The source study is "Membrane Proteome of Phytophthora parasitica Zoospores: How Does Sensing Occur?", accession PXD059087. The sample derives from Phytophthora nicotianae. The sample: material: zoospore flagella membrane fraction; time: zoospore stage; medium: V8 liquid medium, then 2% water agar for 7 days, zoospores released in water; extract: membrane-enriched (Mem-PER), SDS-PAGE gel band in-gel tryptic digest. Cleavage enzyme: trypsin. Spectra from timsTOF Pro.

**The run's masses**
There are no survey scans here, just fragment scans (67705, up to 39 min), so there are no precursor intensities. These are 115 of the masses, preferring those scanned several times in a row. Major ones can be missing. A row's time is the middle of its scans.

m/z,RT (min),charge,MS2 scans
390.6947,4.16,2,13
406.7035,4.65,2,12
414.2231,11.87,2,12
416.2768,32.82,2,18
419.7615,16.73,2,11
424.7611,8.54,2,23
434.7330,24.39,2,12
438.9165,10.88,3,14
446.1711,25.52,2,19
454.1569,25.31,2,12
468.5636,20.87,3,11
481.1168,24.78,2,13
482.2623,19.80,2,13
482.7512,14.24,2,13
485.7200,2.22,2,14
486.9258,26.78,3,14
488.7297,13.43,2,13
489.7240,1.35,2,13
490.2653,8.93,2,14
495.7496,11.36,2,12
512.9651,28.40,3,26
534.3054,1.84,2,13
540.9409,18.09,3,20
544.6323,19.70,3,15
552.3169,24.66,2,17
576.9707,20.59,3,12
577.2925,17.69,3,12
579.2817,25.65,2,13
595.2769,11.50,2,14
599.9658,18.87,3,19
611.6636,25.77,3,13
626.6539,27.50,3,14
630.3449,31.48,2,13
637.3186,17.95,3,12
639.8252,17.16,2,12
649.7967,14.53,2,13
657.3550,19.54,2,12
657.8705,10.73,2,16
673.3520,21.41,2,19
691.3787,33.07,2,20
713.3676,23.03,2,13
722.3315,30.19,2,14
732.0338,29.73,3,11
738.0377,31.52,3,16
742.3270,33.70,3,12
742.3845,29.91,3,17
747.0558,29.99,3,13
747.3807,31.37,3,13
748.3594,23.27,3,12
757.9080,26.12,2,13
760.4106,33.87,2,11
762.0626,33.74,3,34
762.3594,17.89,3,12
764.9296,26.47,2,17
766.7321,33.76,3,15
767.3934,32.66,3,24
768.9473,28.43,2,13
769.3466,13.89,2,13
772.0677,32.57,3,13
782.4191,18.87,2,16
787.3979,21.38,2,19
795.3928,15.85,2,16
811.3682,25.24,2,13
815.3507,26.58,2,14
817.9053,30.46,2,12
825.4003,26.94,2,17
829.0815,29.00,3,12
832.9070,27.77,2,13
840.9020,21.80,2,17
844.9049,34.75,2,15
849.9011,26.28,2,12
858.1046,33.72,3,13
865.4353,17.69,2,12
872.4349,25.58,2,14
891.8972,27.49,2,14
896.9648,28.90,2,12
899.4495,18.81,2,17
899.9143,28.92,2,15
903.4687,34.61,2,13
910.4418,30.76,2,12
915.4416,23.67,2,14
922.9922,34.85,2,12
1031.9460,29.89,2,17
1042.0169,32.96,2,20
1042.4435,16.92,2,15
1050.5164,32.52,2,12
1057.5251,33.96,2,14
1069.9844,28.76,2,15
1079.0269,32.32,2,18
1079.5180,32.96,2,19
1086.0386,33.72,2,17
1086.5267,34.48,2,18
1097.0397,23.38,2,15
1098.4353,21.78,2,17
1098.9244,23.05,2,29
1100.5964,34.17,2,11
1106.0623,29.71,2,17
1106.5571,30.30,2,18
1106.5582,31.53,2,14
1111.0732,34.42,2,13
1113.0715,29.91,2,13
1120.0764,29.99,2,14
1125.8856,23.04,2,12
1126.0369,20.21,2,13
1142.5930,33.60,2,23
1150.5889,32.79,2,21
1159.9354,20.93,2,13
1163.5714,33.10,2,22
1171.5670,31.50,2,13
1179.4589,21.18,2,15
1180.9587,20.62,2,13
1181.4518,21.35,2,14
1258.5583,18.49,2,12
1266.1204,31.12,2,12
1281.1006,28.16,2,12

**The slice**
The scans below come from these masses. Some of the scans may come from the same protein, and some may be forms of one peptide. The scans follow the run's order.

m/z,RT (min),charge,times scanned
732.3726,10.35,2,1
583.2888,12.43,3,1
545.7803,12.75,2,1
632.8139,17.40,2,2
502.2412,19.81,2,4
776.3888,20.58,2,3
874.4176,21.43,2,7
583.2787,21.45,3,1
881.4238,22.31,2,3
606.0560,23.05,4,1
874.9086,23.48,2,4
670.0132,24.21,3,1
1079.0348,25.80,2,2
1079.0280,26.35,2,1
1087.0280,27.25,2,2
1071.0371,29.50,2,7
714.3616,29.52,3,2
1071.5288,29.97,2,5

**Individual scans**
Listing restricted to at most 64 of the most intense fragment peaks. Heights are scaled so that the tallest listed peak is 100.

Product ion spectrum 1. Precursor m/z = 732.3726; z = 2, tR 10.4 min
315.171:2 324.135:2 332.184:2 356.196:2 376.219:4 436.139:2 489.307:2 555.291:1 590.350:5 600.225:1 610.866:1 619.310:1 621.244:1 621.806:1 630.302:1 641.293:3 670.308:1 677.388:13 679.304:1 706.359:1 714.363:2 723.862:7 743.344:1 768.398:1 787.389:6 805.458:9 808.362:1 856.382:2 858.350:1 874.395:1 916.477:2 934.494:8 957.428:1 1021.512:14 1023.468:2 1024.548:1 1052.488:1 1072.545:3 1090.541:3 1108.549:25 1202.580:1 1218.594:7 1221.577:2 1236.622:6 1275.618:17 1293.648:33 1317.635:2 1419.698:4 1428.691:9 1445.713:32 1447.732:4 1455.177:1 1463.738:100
Interpretation: GLGQSSEQSTLQTK
P(correct): 99%
Source protein: Uncharacterized protein (AM587_10013415, A0A0W8C1X1)
Assignments:
- 356.196: b4
- 376.219: y3
- 489.307: y4
- 590.350: y5
- 641.293: b7-H2O
- 677.388: y6
- 723.862: parent-NH3²⁺
- 805.458: y7
- 856.382: b9-H2O
- 874.395: b9
- 916.477: y8-H2O
- 934.494: y8
- 957.428: b10-H2O
- 1021.512: y9
- 1090.541: y10-H2O
- 1108.549: y10
- 1218.594: y11-H2O
- 1236.622: y11
- 1275.618: y12-H2O
- 1293.648: y12
- 1317.635: b13
- 1463.738: parent

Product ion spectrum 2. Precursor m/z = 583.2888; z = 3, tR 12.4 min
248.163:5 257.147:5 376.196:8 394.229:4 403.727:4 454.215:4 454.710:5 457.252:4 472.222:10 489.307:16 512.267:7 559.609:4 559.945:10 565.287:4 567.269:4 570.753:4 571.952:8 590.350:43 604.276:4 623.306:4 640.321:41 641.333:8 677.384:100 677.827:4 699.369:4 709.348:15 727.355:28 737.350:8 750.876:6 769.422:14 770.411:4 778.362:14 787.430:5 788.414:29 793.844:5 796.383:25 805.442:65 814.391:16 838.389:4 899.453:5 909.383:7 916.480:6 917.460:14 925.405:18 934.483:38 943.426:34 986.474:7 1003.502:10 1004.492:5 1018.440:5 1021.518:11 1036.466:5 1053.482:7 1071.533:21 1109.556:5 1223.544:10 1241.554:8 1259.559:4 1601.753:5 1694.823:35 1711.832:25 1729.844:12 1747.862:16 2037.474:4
Compared with scan 1, this peptide measures about 284.11 Da heavier. The peaks in common include scan 1's y4, y5, y6, y7, y8 and y9. Shifted by that mass: that scan's b4 to 640.321 (b6 here), b13 to 1601.753 (b15 here).
Interpretation: FHGLGQSSEQSTLQTK
P(correct): 90%
Source protein: Uncharacterized protein (AM587_10013415, A0A0W8C1X1)
Assignments:
- 248.163: y2
- 472.222: b9²⁺
- 489.307: y4
- 512.267: b5
- 570.753: b11-H2O²⁺
- 590.350: y5
- 623.306: b6-NH3
- 640.321: b6
- 677.384: y6
- 677.827: b13-H2O²⁺
- 709.348: b7-H2O
- 727.355: b7
- 787.430: y7-H2O
- 788.414: y7-NH3
- 796.383: b8-H2O
- 805.442: y7
- 814.391: b8
- 916.480: y8-H2O
- 917.460: y8-NH3
- 925.405: b9-H2O
- 934.483: y8
- 943.426: b9
- 1003.502: y9-H2O
- 1004.492: y9-NH3
- 1021.518: y9
- 1053.482: b10-H2O
- 1241.554: b12-H2O
- 1259.559: b12
- 1601.753: b15
- 1747.862: parent

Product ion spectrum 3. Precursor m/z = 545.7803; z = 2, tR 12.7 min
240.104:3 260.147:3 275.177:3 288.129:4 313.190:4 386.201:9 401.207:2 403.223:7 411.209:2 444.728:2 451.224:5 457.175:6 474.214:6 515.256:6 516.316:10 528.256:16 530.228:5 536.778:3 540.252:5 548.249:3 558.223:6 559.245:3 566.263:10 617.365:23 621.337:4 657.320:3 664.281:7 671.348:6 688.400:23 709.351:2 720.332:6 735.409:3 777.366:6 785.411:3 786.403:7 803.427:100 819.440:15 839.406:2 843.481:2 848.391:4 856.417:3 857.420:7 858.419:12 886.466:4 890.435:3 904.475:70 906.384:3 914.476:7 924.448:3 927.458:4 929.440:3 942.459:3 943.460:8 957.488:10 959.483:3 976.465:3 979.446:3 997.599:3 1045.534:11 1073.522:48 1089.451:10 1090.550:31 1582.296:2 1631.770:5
Interpretation: WTDATLQQK
P(correct): 99%
Source protein: Uncharacterized protein (AM587_10013415, A0A0W8C1X1)
Assignments:
- 386.201: y3-NH3
- 401.207: int DATL
- 516.316: y4
- 536.778: parent-H2O²⁺
- 617.365: y5
- 688.400: y6
- 785.411: y7-H2O
- 786.403: y7-NH3
- 803.427: y7
- 886.466: y8-H2O
- 904.475: y8
- 1090.550: parent

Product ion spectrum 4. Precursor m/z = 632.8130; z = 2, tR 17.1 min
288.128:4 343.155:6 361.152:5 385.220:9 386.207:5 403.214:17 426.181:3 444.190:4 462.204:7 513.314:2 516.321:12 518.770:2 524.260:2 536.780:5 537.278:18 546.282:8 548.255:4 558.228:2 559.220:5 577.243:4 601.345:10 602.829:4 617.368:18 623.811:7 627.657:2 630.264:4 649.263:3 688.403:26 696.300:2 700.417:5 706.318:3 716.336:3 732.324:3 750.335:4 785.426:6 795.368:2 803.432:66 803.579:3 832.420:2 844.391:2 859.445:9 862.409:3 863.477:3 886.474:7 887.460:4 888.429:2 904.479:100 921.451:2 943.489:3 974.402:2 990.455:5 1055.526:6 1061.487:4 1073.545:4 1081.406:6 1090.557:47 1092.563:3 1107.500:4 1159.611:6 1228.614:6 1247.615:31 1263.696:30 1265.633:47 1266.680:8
Relative to scan 3, this peptide measures about 174.07 Da heavier. The peaks in common include that scan's y4, y5, y6, y7 and y8.
Interpretation: SSWTDATLQQK
P(correct): 99%
Source protein: Uncharacterized protein (AM587_10013415, A0A0W8C1X1)
Assignments:
- 361.152: b3
- 385.220: y3-H2O
- 386.207: y3-NH3
- 444.190: b4-H2O
- 462.204: b4
- 516.321: y4
- 536.780: y9-H2O²⁺
- 537.278: y9-NH3²⁺
- 559.220: b5-H2O
- 617.368: y5
- 623.811: parent-H2O²⁺
- 630.264: b6-H2O
- 688.403: y6
- 785.426: y7-H2O
- 803.432: y7
- 844.391: b8-H2O
- 862.409: b8
- 886.474: y8-H2O
- 887.460: y8-NH3
- 904.479: y8
- 990.455: b9
- 1073.545: y9-NH3
- 1090.557: y9

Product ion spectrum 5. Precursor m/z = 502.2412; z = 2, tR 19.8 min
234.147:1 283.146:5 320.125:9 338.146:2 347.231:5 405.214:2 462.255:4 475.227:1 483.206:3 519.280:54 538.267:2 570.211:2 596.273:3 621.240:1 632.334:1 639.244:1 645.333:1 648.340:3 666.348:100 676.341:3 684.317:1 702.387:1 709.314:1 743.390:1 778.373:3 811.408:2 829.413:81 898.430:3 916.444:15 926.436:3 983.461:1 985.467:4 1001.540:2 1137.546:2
Interpretation: SSYFGDLSK
P(correct): 99%
Source protein: Uncharacterized protein (AM587_10013415, A0A0W8C1X1)
Assignments:
- 234.147: y2
- 320.125: b3-H2O
- 347.231: y3
- 462.255: y4
- 519.280: y5
- 639.244: b6-H2O
- 648.340: y6-H2O
- 666.348: y6
- 811.408: y7-H2O
- 829.413: y7
- 898.430: y8-H2O
- 916.444: y8

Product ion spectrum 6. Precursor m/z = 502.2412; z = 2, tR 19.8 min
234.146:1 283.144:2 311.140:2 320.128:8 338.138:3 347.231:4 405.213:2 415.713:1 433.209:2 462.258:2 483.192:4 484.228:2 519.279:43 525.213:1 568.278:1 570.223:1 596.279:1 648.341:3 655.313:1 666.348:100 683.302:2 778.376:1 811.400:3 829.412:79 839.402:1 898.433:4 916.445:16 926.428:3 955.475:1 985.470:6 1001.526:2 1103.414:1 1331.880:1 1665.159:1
Same precursor as scan 5 and at about the same time. Recurring here: that scan's y2, y3, y4, y5, y6, y7 and y8.
Interpretation: SSYFGDLSK
P(correct): 99%
Source protein: Uncharacterized protein (AM587_10013415, A0A0W8C1X1)
Assignments:
- 234.146: y2
- 283.144: int YF-CO
- 311.140: int YF
- 320.128: b3-H2O
- 338.138: b3
- 347.231: y3
- 433.209: int FGDL
- 462.258: y4
- 483.192: int YFGD
- 519.279: y5
- 648.341: y6-H2O
- 666.348: y6
- 811.400: y7-H2O
- 829.412: y7
- 898.433: y8-H2O
- 916.445: y8

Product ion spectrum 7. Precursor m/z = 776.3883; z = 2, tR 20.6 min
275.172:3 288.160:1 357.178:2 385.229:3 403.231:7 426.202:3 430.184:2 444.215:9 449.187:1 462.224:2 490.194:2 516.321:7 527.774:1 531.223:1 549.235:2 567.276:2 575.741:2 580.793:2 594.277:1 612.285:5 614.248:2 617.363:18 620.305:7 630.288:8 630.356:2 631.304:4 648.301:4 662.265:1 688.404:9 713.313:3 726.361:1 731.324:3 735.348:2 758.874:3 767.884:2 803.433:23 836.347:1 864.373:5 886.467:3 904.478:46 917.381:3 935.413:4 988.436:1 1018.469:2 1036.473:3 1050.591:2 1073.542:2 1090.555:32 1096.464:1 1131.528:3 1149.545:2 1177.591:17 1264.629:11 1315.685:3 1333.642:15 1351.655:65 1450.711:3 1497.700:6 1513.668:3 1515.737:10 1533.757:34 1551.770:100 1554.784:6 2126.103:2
Compared with scan 4, this peptide measures about 287.15 Da heavier. Recurring here: scan 4's y4, y5, y6, y7, y8 and y9. Shifted by that mass: that scan's b3 to 648.301 (b6 here), b8 to 1149.545 (b11 here).
Interpretation: TVSSSWTDATLQQK
P(correct): 99%
Source protein: Uncharacterized protein (AM587_10013415, A0A0W8C1X1)
Assignments:
- 275.172: y2
- 288.160: b3
- 357.178: b4-H2O
- 403.231: y3
- 444.215: b5-H2O
- 462.224: b5
- 490.194: int SWTD
- 516.321: y4
- 580.793: y10-NH3²⁺
- 617.363: y5
- 620.305: a6
- 630.288: b6-H2O
- 648.301: b6
- 688.404: y6
- 767.884: parent-NH3²⁺
- 803.433: y7
- 864.373: b8
- 886.467: y8-H2O
- 904.478: y8
- 935.413: b9
- 1036.473: b10
- 1073.542: y9-NH3
- 1090.555: y9
- 1131.528: b11-H2O
- 1149.545: b11
- 1177.591: y10
- 1264.629: y11
- 1333.642: y12-H2O
- 1351.655: y12
- 1450.711: y13
- 1551.770: parent

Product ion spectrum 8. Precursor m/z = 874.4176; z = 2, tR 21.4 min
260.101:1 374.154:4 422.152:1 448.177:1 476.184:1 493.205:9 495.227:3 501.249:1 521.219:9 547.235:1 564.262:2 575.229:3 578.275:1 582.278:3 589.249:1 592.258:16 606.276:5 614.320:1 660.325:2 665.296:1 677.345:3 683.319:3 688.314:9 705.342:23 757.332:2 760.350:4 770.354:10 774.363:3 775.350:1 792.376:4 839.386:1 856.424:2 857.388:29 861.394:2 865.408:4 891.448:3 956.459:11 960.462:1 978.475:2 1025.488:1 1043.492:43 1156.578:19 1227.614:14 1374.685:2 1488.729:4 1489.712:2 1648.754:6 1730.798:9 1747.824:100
Interpretation: VC(cam)NFAISVSSTSSSSSK
P(correct): 99%
Source protein: Uncharacterized protein (AM587_10013415, A0A0W8C1X1)
Assignments:
- 374.154: b3
- 422.152: int C(cam)NF
- 521.219: b4
- 564.262: y6-H2O
- 575.229: b5-NH3
- 582.278: y6
- 592.258: b5
- 677.345: a6
- 683.319: y7
- 688.314: b6-NH3
- 705.342: b6
- 770.354: y8
- 774.363: b7-H2O
- 775.350: b7-NH3
- 792.376: b7
- 839.386: y9-H2O
- 857.388: y9
- 865.408: parent-H2O²⁺
- 891.448: b8
- 956.459: y10
- 960.462: b9-H2O
- 978.475: b9
- 1025.488: y11-H2O
- 1043.492: y11
- 1156.578: y12
- 1227.614: y13
- 1374.685: y14
- 1488.729: y15
- 1648.754: y16
- 1747.824: parent

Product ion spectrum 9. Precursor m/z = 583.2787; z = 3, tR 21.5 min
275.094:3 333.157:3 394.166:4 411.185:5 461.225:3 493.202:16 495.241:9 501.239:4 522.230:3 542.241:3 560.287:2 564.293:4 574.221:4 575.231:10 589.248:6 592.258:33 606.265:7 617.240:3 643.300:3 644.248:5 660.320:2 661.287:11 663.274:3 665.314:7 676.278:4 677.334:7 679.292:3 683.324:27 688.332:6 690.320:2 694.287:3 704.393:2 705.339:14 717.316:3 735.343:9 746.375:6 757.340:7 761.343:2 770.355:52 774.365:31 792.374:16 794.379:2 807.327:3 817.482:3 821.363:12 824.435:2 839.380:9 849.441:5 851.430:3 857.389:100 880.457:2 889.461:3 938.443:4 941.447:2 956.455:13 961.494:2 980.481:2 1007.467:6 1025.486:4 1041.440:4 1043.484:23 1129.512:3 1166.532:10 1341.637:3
The same neutral mass as scan 8, in a different charge state and at about the same time. Recurring here: that scan's b5, b6, b7, y7, y8, y9, y10 and y11.
Interpretation: VC(cam)NFAISVSSTSSSSSK
P(correct): 99%
Source protein: Uncharacterized protein (AM587_10013415, A0A0W8C1X1)
Assignments:
- 333.157: y7-H2O²⁺
- 495.241: y5
- 575.231: b5-NH3
- 592.258: b5
- 665.314: y7-H2O
- 683.324: y7
- 705.339: b6
- 770.355: y8
- 774.365: b7-H2O
- 792.374: b7
- 839.380: y9-H2O
- 857.389: y9
- 938.443: y10-H2O
- 956.455: y10
- 1025.486: y11-H2O
- 1043.484: y11

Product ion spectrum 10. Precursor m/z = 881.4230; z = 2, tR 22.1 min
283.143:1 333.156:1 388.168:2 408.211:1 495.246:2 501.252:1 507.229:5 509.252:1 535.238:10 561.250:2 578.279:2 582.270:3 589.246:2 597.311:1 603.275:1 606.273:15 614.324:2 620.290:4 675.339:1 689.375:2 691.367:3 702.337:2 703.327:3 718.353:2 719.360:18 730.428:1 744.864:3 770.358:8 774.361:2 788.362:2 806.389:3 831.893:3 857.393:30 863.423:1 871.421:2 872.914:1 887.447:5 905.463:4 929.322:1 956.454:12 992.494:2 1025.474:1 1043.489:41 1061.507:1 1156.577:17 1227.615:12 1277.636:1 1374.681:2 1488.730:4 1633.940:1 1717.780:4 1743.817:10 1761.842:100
Compared with scan 8, this peptide measures about 14.01 Da heavier. The peaks in common include that scan's y8, y9, y10, y11, y12, y13, y14 and y15. Moved by the same mass: that scan's b3 to 388.168, b4 to 535.238, b5 to 606.273, b6 to 719.360, b7 to 806.389.
Interpretation: VC(pam)NFAISVSSTSSSSSK
P(correct): 90%
Source protein: Uncharacterized protein (AM587_10013415, A0A0W8C1X1)
Assignments:
- 333.156: int NFA
- 388.168: b3
- 408.211: y4
- 495.246: y5
- 535.238: b4
- 578.279: a5
- 582.270: y6
- 589.246: b5-NH3
- 606.273: b5
- 691.367: a6
- 702.337: b6-NH3
- 719.360: b6
- 744.864: y15²⁺
- 770.358: y8
- 806.389: b7
- 831.893: y16²⁺
- 857.393: y9
- 872.914: parent-NH3²⁺
- 887.447: b8-H2O
- 905.463: b8
- 956.454: y10
- 992.494: b9
- 1025.474: y11-H2O
- 1043.489: y11
- 1061.507: b10-H2O
- 1156.577: y12
- 1227.615: y13
- 1374.681: y14
- 1488.730: y15
- 1761.842: parent

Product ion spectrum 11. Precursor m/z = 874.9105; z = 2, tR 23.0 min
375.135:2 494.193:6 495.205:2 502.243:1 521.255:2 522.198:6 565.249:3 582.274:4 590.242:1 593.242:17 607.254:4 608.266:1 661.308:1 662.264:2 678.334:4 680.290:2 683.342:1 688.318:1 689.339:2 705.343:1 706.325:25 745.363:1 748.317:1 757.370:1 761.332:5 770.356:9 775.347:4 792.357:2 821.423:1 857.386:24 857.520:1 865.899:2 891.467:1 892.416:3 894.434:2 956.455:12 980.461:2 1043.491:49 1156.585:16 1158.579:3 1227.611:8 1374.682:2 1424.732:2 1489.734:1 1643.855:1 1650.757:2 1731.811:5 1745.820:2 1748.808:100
Against scan 8, the neutral mass is about 0.99 Da heavier. Shared peaks include that scan's y6, y8, y9, y10, y11, y12, y13 and y14. Moved by the same mass: scan 8's b3 to 375.135, b4 to 522.198, b5 to 593.242, b6 to 706.325, b8 to 892.416.
Interpretation: VC(cam)N(deam)FAISVSSTSSSSSK
P(correct): 98%
Source protein: Uncharacterized protein (AM587_10013415, A0A0W8C1X1)
Assignments:
- 375.135: b3
- 522.198: b4
- 565.249: y6-NH3
- 582.274: y6
- 593.242: b5
- 678.334: a6
- 688.318: b6-H2O
- 706.325: b6
- 745.363: y15²⁺
- 770.356: y8
- 775.347: b7-H2O
- 857.386: y9
- 865.899: parent-H2O²⁺
- 892.416: b8
- 956.455: y10
- 1043.491: y11
- 1156.585: y12
- 1227.611: y13
- 1374.682: y14
- 1748.808: parent

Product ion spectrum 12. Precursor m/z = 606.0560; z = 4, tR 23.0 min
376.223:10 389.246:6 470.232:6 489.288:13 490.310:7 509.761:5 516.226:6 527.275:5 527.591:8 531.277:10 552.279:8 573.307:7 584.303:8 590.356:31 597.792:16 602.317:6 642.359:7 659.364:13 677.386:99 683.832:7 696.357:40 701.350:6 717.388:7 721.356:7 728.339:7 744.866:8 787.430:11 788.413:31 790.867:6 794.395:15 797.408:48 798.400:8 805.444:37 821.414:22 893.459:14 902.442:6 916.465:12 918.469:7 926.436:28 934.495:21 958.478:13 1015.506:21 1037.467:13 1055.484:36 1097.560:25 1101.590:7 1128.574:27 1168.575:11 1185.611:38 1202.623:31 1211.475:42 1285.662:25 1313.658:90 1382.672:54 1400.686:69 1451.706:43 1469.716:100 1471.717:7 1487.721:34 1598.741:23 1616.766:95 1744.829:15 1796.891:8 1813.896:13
Compared with scan 2, the neutral mass is about 673.35 Da heavier. Shared peaks include that scan's y5, y6, y7 and y8. Shifted by that mass: scan 2's b5 to 1185.611 (b10 here), b6 to 1313.658 (b11 here), b7 to 1400.686 (b12 here), b8 to 1487.721 (b13 here), b9 to 1616.766 (b14 here).
Interpretation: RPC(cam)IFFHGLGQSSEQSTLQTK
P(correct): 99%
Source protein: Uncharacterized protein (AM587_10013415, A0A0W8C1X1)
Assignments:
- 376.223: y3
- 527.275: b4
- 584.303: b10-H2O²⁺
- 590.356: y5
- 659.364: y6-H2O
- 677.386: y6
- 787.430: y7-H2O
- 788.413: y7-NH3
- 805.444: y7
- 821.414: b6
- 916.465: y8-H2O
- 934.495: y8
- 958.478: b7
- 1015.506: b8
- 1128.574: b9
- 1168.575: b10-NH3
- 1185.611: b10
- 1285.662: a11
- 1313.658: b11
- 1382.672: b12-H2O
- 1400.686: b12
- 1469.716: b13-H2O
- 1487.721: b13
- 1598.741: b14-H2O
- 1616.766: b14
- 1744.829: b15

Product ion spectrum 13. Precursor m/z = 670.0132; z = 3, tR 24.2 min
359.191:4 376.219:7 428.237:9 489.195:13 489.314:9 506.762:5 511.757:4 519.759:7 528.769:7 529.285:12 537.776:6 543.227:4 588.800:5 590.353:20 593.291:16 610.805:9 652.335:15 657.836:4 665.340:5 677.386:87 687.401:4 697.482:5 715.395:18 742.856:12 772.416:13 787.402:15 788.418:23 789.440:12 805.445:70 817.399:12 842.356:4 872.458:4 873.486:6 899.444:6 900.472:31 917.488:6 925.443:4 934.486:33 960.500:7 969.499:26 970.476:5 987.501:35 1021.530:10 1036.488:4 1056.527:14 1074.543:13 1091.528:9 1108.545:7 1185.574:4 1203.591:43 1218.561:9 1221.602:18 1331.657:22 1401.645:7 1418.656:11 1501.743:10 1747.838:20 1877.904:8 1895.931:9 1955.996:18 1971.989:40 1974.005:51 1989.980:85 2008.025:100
Against scan 2, the neutral mass is about 260.17 Da heavier. The peaks in common include that scan's y5, y6, y7, y8 and y9. Shifted by that mass: that scan's b8 to 1074.543 (b10 here), b9 to 1203.591 (b11 here).
Interpretation: IFFHGLGQSSEQSTLQTK
P(correct): 99%
Source protein: Uncharacterized protein (AM587_10013415, A0A0W8C1X1)
Assignments:
- 359.191: y3-NH3
- 376.219: y3
- 528.769: b10-H2O²⁺
- 537.776: b10²⁺
- 590.353: y5
- 593.291: b11-H2O²⁺
- 677.386: y6
- 687.401: a6
- 715.395: b6
- 772.416: b7
- 788.418: y7-NH3
- 805.445: y7
- 900.472: b8
- 934.486: y8
- 969.499: b9-H2O
- 970.476: b9-NH3
- 987.501: b9
- 1021.530: y9
- 1056.527: b10-H2O
- 1074.543: b10
- 1091.528: y10-NH3
- 1108.545: y10
- 1185.574: b11-H2O
- 1203.591: b11
- 1331.657: b12
- 1401.645: b13-NH3
- 1418.656: b13
- 1747.838: y16
- 1877.904: y17-NH3
- 2008.025: parent

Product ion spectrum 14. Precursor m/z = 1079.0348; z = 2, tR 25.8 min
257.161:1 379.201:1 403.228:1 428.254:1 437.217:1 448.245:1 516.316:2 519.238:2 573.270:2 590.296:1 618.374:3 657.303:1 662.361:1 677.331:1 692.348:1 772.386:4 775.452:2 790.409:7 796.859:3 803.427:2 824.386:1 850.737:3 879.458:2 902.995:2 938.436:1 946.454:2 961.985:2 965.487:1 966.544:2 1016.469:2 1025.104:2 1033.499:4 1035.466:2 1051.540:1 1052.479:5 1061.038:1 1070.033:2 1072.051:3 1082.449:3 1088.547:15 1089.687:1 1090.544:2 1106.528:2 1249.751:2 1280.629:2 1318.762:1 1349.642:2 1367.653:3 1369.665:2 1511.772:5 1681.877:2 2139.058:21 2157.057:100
Interpretation: YAQLNTVSSSW(ox)TDATLQQK
P(correct): 35%
Source protein: Uncharacterized protein (AM587_10013415, A0A0W8C1X1), if the peptide is right
Assignments:
- 257.161: y2-H2O
- 403.228: y3
- 428.254: int LNTV
- 516.316: y4
- 573.270: b5-NH3
- 590.296: b5
- 772.386: b7-H2O
- 790.409: b7
- 803.427: y7
- 946.454: b9-H2O
- 961.985: y17²⁺
- 1033.499: b10-H2O
- 1070.033: parent-H2O²⁺
- 1088.547: y9-H2O
- 1106.528: y9
- 1280.629: y11
- 1349.642: y12-H2O
- 1367.653: y12
- 2157.057: parent

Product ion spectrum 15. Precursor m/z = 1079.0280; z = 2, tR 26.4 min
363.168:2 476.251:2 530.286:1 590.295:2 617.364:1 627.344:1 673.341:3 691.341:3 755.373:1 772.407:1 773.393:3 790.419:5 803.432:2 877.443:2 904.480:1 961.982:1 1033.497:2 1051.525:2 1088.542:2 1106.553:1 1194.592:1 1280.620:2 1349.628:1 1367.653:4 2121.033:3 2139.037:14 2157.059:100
Compared with scan 7, the neutral mass is about 605.28 Da heavier. The peaks in common include scan 7's y5, y7 and y8.
Interpretation: YAQLNTVSSSW(ox)TDATLQQK
P(correct): 90%
Source protein: Uncharacterized protein (AM587_10013415, A0A0W8C1X1)
Assignments:
- 363.168: b3
- 476.251: b4
- 590.295: b5
- 617.364: y5
- 673.341: b6-H2O
- 691.341: b6
- 772.407: b7-H2O
- 773.393: b7-NH3
- 790.419: b7
- 803.432: y7
- 877.443: b8
- 904.480: y8
- 961.982: y17²⁺
- 1033.497: b10-H2O
- 1051.525: b10
- 1088.542: y9-H2O
- 1106.553: y9
- 1280.620: y11
- 1349.628: y12-H2O
- 1367.653: y12
- 2157.059: parent

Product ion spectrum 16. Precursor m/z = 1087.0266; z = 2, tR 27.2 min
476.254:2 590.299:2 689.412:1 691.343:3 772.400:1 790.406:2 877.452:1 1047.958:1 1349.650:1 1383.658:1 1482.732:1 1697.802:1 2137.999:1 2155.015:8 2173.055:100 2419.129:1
Interpretation: YAQLNTVSSSW(diox)TDATLQQK
P(correct): 35%
Source protein: Uncharacterized protein (AM587_10013415, A0A0W8C1X1), if the peptide is right
Assignments:
- 476.254: b4
- 590.299: b5
- 691.343: b6
- 772.400: b7-H2O
- 790.406: b7
- 877.452: b8
- 1383.658: y12
- 1482.732: y13
- 1697.802: y15
- 2173.055: parent

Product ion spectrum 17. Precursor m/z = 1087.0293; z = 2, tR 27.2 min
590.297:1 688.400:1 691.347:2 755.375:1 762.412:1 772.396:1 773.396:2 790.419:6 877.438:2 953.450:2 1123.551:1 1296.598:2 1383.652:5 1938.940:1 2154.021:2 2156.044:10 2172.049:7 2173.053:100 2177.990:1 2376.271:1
Interpretation: YAQLNTVSSSW(diox)TDATLQQK
P(correct): 35%
Source protein: Uncharacterized protein (AM587_10013415, A0A0W8C1X1), if the peptide is right
Assignments:
- 590.297: b5
- 688.400: y6
- 691.347: b6
- 762.412: a7
- 772.396: b7-H2O
- 773.396: b7-NH3
- 790.419: b7
- 877.438: b8
- 1296.598: y11
- 1383.652: y12
- 1938.940: y17
- 2173.053: parent

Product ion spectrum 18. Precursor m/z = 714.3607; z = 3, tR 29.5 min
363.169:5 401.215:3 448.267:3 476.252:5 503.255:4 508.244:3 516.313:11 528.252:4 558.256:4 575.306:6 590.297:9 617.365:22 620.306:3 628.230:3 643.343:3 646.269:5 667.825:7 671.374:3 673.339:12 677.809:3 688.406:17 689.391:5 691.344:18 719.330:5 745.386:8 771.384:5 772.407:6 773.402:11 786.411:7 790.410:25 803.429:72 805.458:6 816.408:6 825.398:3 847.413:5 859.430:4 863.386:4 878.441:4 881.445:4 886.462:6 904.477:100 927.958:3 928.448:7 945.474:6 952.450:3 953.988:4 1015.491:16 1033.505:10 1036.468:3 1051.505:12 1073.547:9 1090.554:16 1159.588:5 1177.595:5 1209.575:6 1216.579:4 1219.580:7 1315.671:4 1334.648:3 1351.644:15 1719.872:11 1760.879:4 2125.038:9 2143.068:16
Against scan 15, the neutral mass is about 15.98 Da lighter. The peaks in common include scan 15's b4, b5, b6, b7, b10, y5, y7 and y8. Shifted by that mass, divided by the ion's charge: scan 15's y9 to 1090.554, y12 to 1351.644, y17²⁺ to 953.988.
Interpretation: YAQLNTVSSSWTDATLQQK
P(correct): 99%
Source protein: Uncharacterized protein (AM587_10013415, A0A0W8C1X1)
Assignments:
- 363.169: b3
- 476.252: b4
- 516.313: y4
- 590.297: b5
- 617.365: y5
- 667.825: y12-NH3²⁺
- 671.374: y6-NH3
- 673.339: b6-H2O
- 688.406: y6
- 691.344: b6
- 772.407: b7-H2O
- 786.411: y7-NH3
- 790.410: b7
- 803.429: y7
- 859.430: b8-H2O
- 881.445: y16-NH3²⁺
- 886.462: y8-H2O
- 904.477: y8
- 945.474: y17-NH3²⁺
- 953.988: y17²⁺
- 1033.505: b10-H2O
- 1051.505: b10
- 1073.547: y9-NH3
- 1090.554: y9
- 1159.588: y10-H2O
- 1177.595: y10
- 1219.580: b11-H2O
- 1334.648: y12-NH3
- 1351.644: y12
- 1760.879: y16-H2O

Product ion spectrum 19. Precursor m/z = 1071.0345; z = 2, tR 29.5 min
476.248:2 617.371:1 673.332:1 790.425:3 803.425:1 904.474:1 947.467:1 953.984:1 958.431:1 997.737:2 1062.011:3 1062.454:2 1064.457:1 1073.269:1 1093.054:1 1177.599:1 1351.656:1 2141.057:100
The same neutral mass as scan 18, at another charge and at about the same time. The peaks in common include scan 18's b4, b7, y5, y7, y8, y10, y12 and y17²⁺.
Interpretation: YAQLNTVSSSWTDATLQQK
P(correct): 90%
Source protein: Uncharacterized protein (AM587_10013415, A0A0W8C1X1)
Assignments:
- 476.248: b4
- 617.371: y5
- 673.332: b6-H2O
- 790.425: b7
- 803.425: y7
- 904.474: y8
- 947.467: b9-NH3
- 953.984: y17²⁺
- 1062.011: parent-H2O²⁺
- 1177.599: y10
- 1351.656: y12
- 2141.057: parent

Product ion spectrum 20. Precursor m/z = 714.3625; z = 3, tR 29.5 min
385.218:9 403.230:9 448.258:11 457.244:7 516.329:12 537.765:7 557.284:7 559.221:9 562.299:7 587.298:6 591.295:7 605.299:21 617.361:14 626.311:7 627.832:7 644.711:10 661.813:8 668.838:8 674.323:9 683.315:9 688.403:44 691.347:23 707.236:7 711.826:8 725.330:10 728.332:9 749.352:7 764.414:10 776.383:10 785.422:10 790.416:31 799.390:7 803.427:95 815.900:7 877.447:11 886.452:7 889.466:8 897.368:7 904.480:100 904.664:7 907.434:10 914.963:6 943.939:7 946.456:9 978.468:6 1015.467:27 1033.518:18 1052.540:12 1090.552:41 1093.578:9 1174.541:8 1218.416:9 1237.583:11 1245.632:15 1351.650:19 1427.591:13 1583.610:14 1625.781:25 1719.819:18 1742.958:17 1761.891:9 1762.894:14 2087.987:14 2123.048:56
Same precursor as scan 18 and at about the same time. The peaks in common include scan 18's b6, b7, y5, y6, y7, y8, y9 and y12.
Interpretation: YAQLNTVSSSWTDATLQQK
P(correct): 99%
Source protein: Uncharacterized protein (AM587_10013415, A0A0W8C1X1)
Assignments:
- 385.218: y3-H2O
- 403.230: y3
- 457.244: int QLNT
- 617.361: y5
- 674.323: b6-NH3
- 688.403: y6
- 691.347: b6
- 776.383: y14²⁺
- 785.422: y7-H2O
- 790.416: b7
- 803.427: y7
- 877.447: b8
- 886.452: y8-H2O
- 904.480: y8
- 946.456: b9-H2O
- 1090.552: y9
- 1237.583: b11
- 1351.650: y12
- 1761.891: y16-NH3
- 1762.894: y16-NH3 M+1

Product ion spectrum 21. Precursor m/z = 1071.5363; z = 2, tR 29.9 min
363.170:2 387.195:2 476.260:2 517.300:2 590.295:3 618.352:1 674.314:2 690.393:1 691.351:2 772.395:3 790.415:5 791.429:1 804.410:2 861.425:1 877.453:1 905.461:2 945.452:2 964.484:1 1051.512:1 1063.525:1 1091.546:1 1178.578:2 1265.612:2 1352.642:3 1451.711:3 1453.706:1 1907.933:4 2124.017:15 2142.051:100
Relative to scan 20, this peptide measures about 0.99 Da heavier. The peaks in common include that scan's b6, b7 and b8. Shifted by that mass: that scan's y5 to 618.352, y7 to 804.410, y8 to 905.461, y9 to 1091.546, y12 to 1352.642.
Interpretation: YAQLNTVSSSWTDATLQQ(deam)K
P(correct): 55%
Could also be: YAQLNTVSSSWTDATLQ(deam)QK, probability 30%
These differ only in where the modification sits.
Source protein: Uncharacterized protein (AM587_10013415, A0A0W8C1X1)
Assignments (first sequence):
- 363.170: b3
- 387.195: y3-NH3
- 476.260: b4
- 517.300: y4
- 590.295: b5
- 618.352: y5
- 674.314: b6-NH3
- 691.351: b6
- 772.395: b7-H2O
- 790.415: b7
- 804.410: y7
- 877.453: b8
- 905.461: y8
- 964.484: b9
- 1051.512: b10
- 1091.546: y9
- 1178.578: y10
- 1265.612: y11
- 1352.642: y12
- 1451.711: y13
- 1907.933: y17
- 2142.051: parent

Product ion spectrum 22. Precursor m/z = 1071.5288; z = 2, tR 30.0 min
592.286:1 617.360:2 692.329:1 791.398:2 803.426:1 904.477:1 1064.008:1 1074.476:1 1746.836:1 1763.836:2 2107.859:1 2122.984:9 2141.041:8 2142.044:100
Interpretation: YAQ(deam)LNTVSSSWTDATLQQK
P(correct): 45%
Could also be: YAQLN(deam)TVSSSWTDATLQQK, probability 40%
These differ only in where the modification sits.
Source protein: Uncharacterized protein (AM587_10013415, A0A0W8C1X1)
Assignments (first sequence):
- 617.360: y5
- 692.329: b6
- 791.398: b7
- 803.426: y7
- 904.477: y8
- 2142.044: parent

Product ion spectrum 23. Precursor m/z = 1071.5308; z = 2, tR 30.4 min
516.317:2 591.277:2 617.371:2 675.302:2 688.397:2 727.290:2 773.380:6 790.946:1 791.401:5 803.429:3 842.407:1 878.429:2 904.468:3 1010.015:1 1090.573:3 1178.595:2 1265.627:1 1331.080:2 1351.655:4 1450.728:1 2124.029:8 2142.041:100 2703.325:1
Relative to scan 20, the neutral mass is about 0.98 Da heavier. Shared peaks include scan 20's y5, y6, y7, y8, y9 and y12. Shifted by that mass: that scan's b7 to 791.401, b8 to 878.429.
Interpretation: YAQ(deam)LNTVSSSWTDATLQQK
P(correct): 65%
Could also be: YAQLN(deam)TVSSSWTDATLQQK, probability 30%
These differ only in where the modification sits.
Source protein: Uncharacterized protein (AM587_10013415, A0A0W8C1X1)
Assignments (first sequence):
- 516.317: y4
- 591.277: b5
- 617.371: y5
- 675.302: b6-NH3
- 688.397: y6
- 773.380: b7-H2O
- 791.401: b7
- 803.429: y7
- 878.429: b8
- 904.468: y8
- 1090.573: y9
- 1351.655: y12
- 1450.728: y13
- 2142.041: parent

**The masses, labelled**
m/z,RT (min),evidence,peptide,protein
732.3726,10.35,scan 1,GLGQSSEQSTLQTK,Uncharacterized protein (A0A0W8C1X1)
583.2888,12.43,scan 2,FHGLGQSSEQSTLQTK,Uncharacterized protein (A0A0W8C1X1)
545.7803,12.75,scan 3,WTDATLQQK,Uncharacterized protein (A0A0W8C1X1)
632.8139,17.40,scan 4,SSWTDATLQQK,Uncharacterized protein (A0A0W8C1X1)
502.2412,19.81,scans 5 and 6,SSYFGDLSK,Uncharacterized protein (A0A0W8C1X1)
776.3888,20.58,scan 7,TVSSSWTDATLQQK,Uncharacterized protein (A0A0W8C1X1)
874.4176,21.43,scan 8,VC(cam)NFAISVSSTSSSSSK,Uncharacterized protein (A0A0W8C1X1)
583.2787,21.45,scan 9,VC(cam)NFAISVSSTSSSSSK,Uncharacterized protein (A0A0W8C1X1)
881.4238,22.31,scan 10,VC(pam)NFAISVSSTSSSSSK,Uncharacterized protein (A0A0W8C1X1)
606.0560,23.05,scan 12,RPC(cam)IFFHGLGQSSEQSTLQTK,Uncharacterized protein (A0A0W8C1X1)
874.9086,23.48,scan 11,VC(cam)N(deam)FAISVSSTSSSSSK,Uncharacterized protein (A0A0W8C1X1)
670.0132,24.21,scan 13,IFFHGLGQSSEQSTLQTK,Uncharacterized protein (A0A0W8C1X1)
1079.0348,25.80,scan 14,YAQLNTVSSSW(ox)TDATLQQK (only a guess),"Uncharacterized protein (A0A0W8C1X1), if the peptide is right"
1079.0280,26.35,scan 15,YAQLNTVSSSW(ox)TDATLQQK,Uncharacterized protein (A0A0W8C1X1)
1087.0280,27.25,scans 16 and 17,YAQLNTVSSSW(diox)TDATLQQK (only a guess),"Uncharacterized protein (A0A0W8C1X1), if the peptide is right"
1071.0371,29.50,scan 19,YAQLNTVSSSWTDATLQQK,Uncharacterized protein (A0A0W8C1X1)
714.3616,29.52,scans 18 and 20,YAQLNTVSSSWTDATLQQK,Uncharacterized protein (A0A0W8C1X1)
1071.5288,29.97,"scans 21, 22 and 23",YAQ(deam)LNTVSSSWTDATLQQK (site uncertain),Uncharacterized protein (A0A0W8C1X1)

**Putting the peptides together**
- Scans 1, 2, 3, 4, 5, 6, 7, 8, 9, 10, 11, 12, 13, 15, 18, 19, 20, 21, 22 and 23: 10 peptides of Uncharacterized protein (AM587_10013415, A0A0W8C1X1). These scans cover residues 207-236 and 246-281 of its 481 residues. Scans 14, 16 and 17 may belong here too.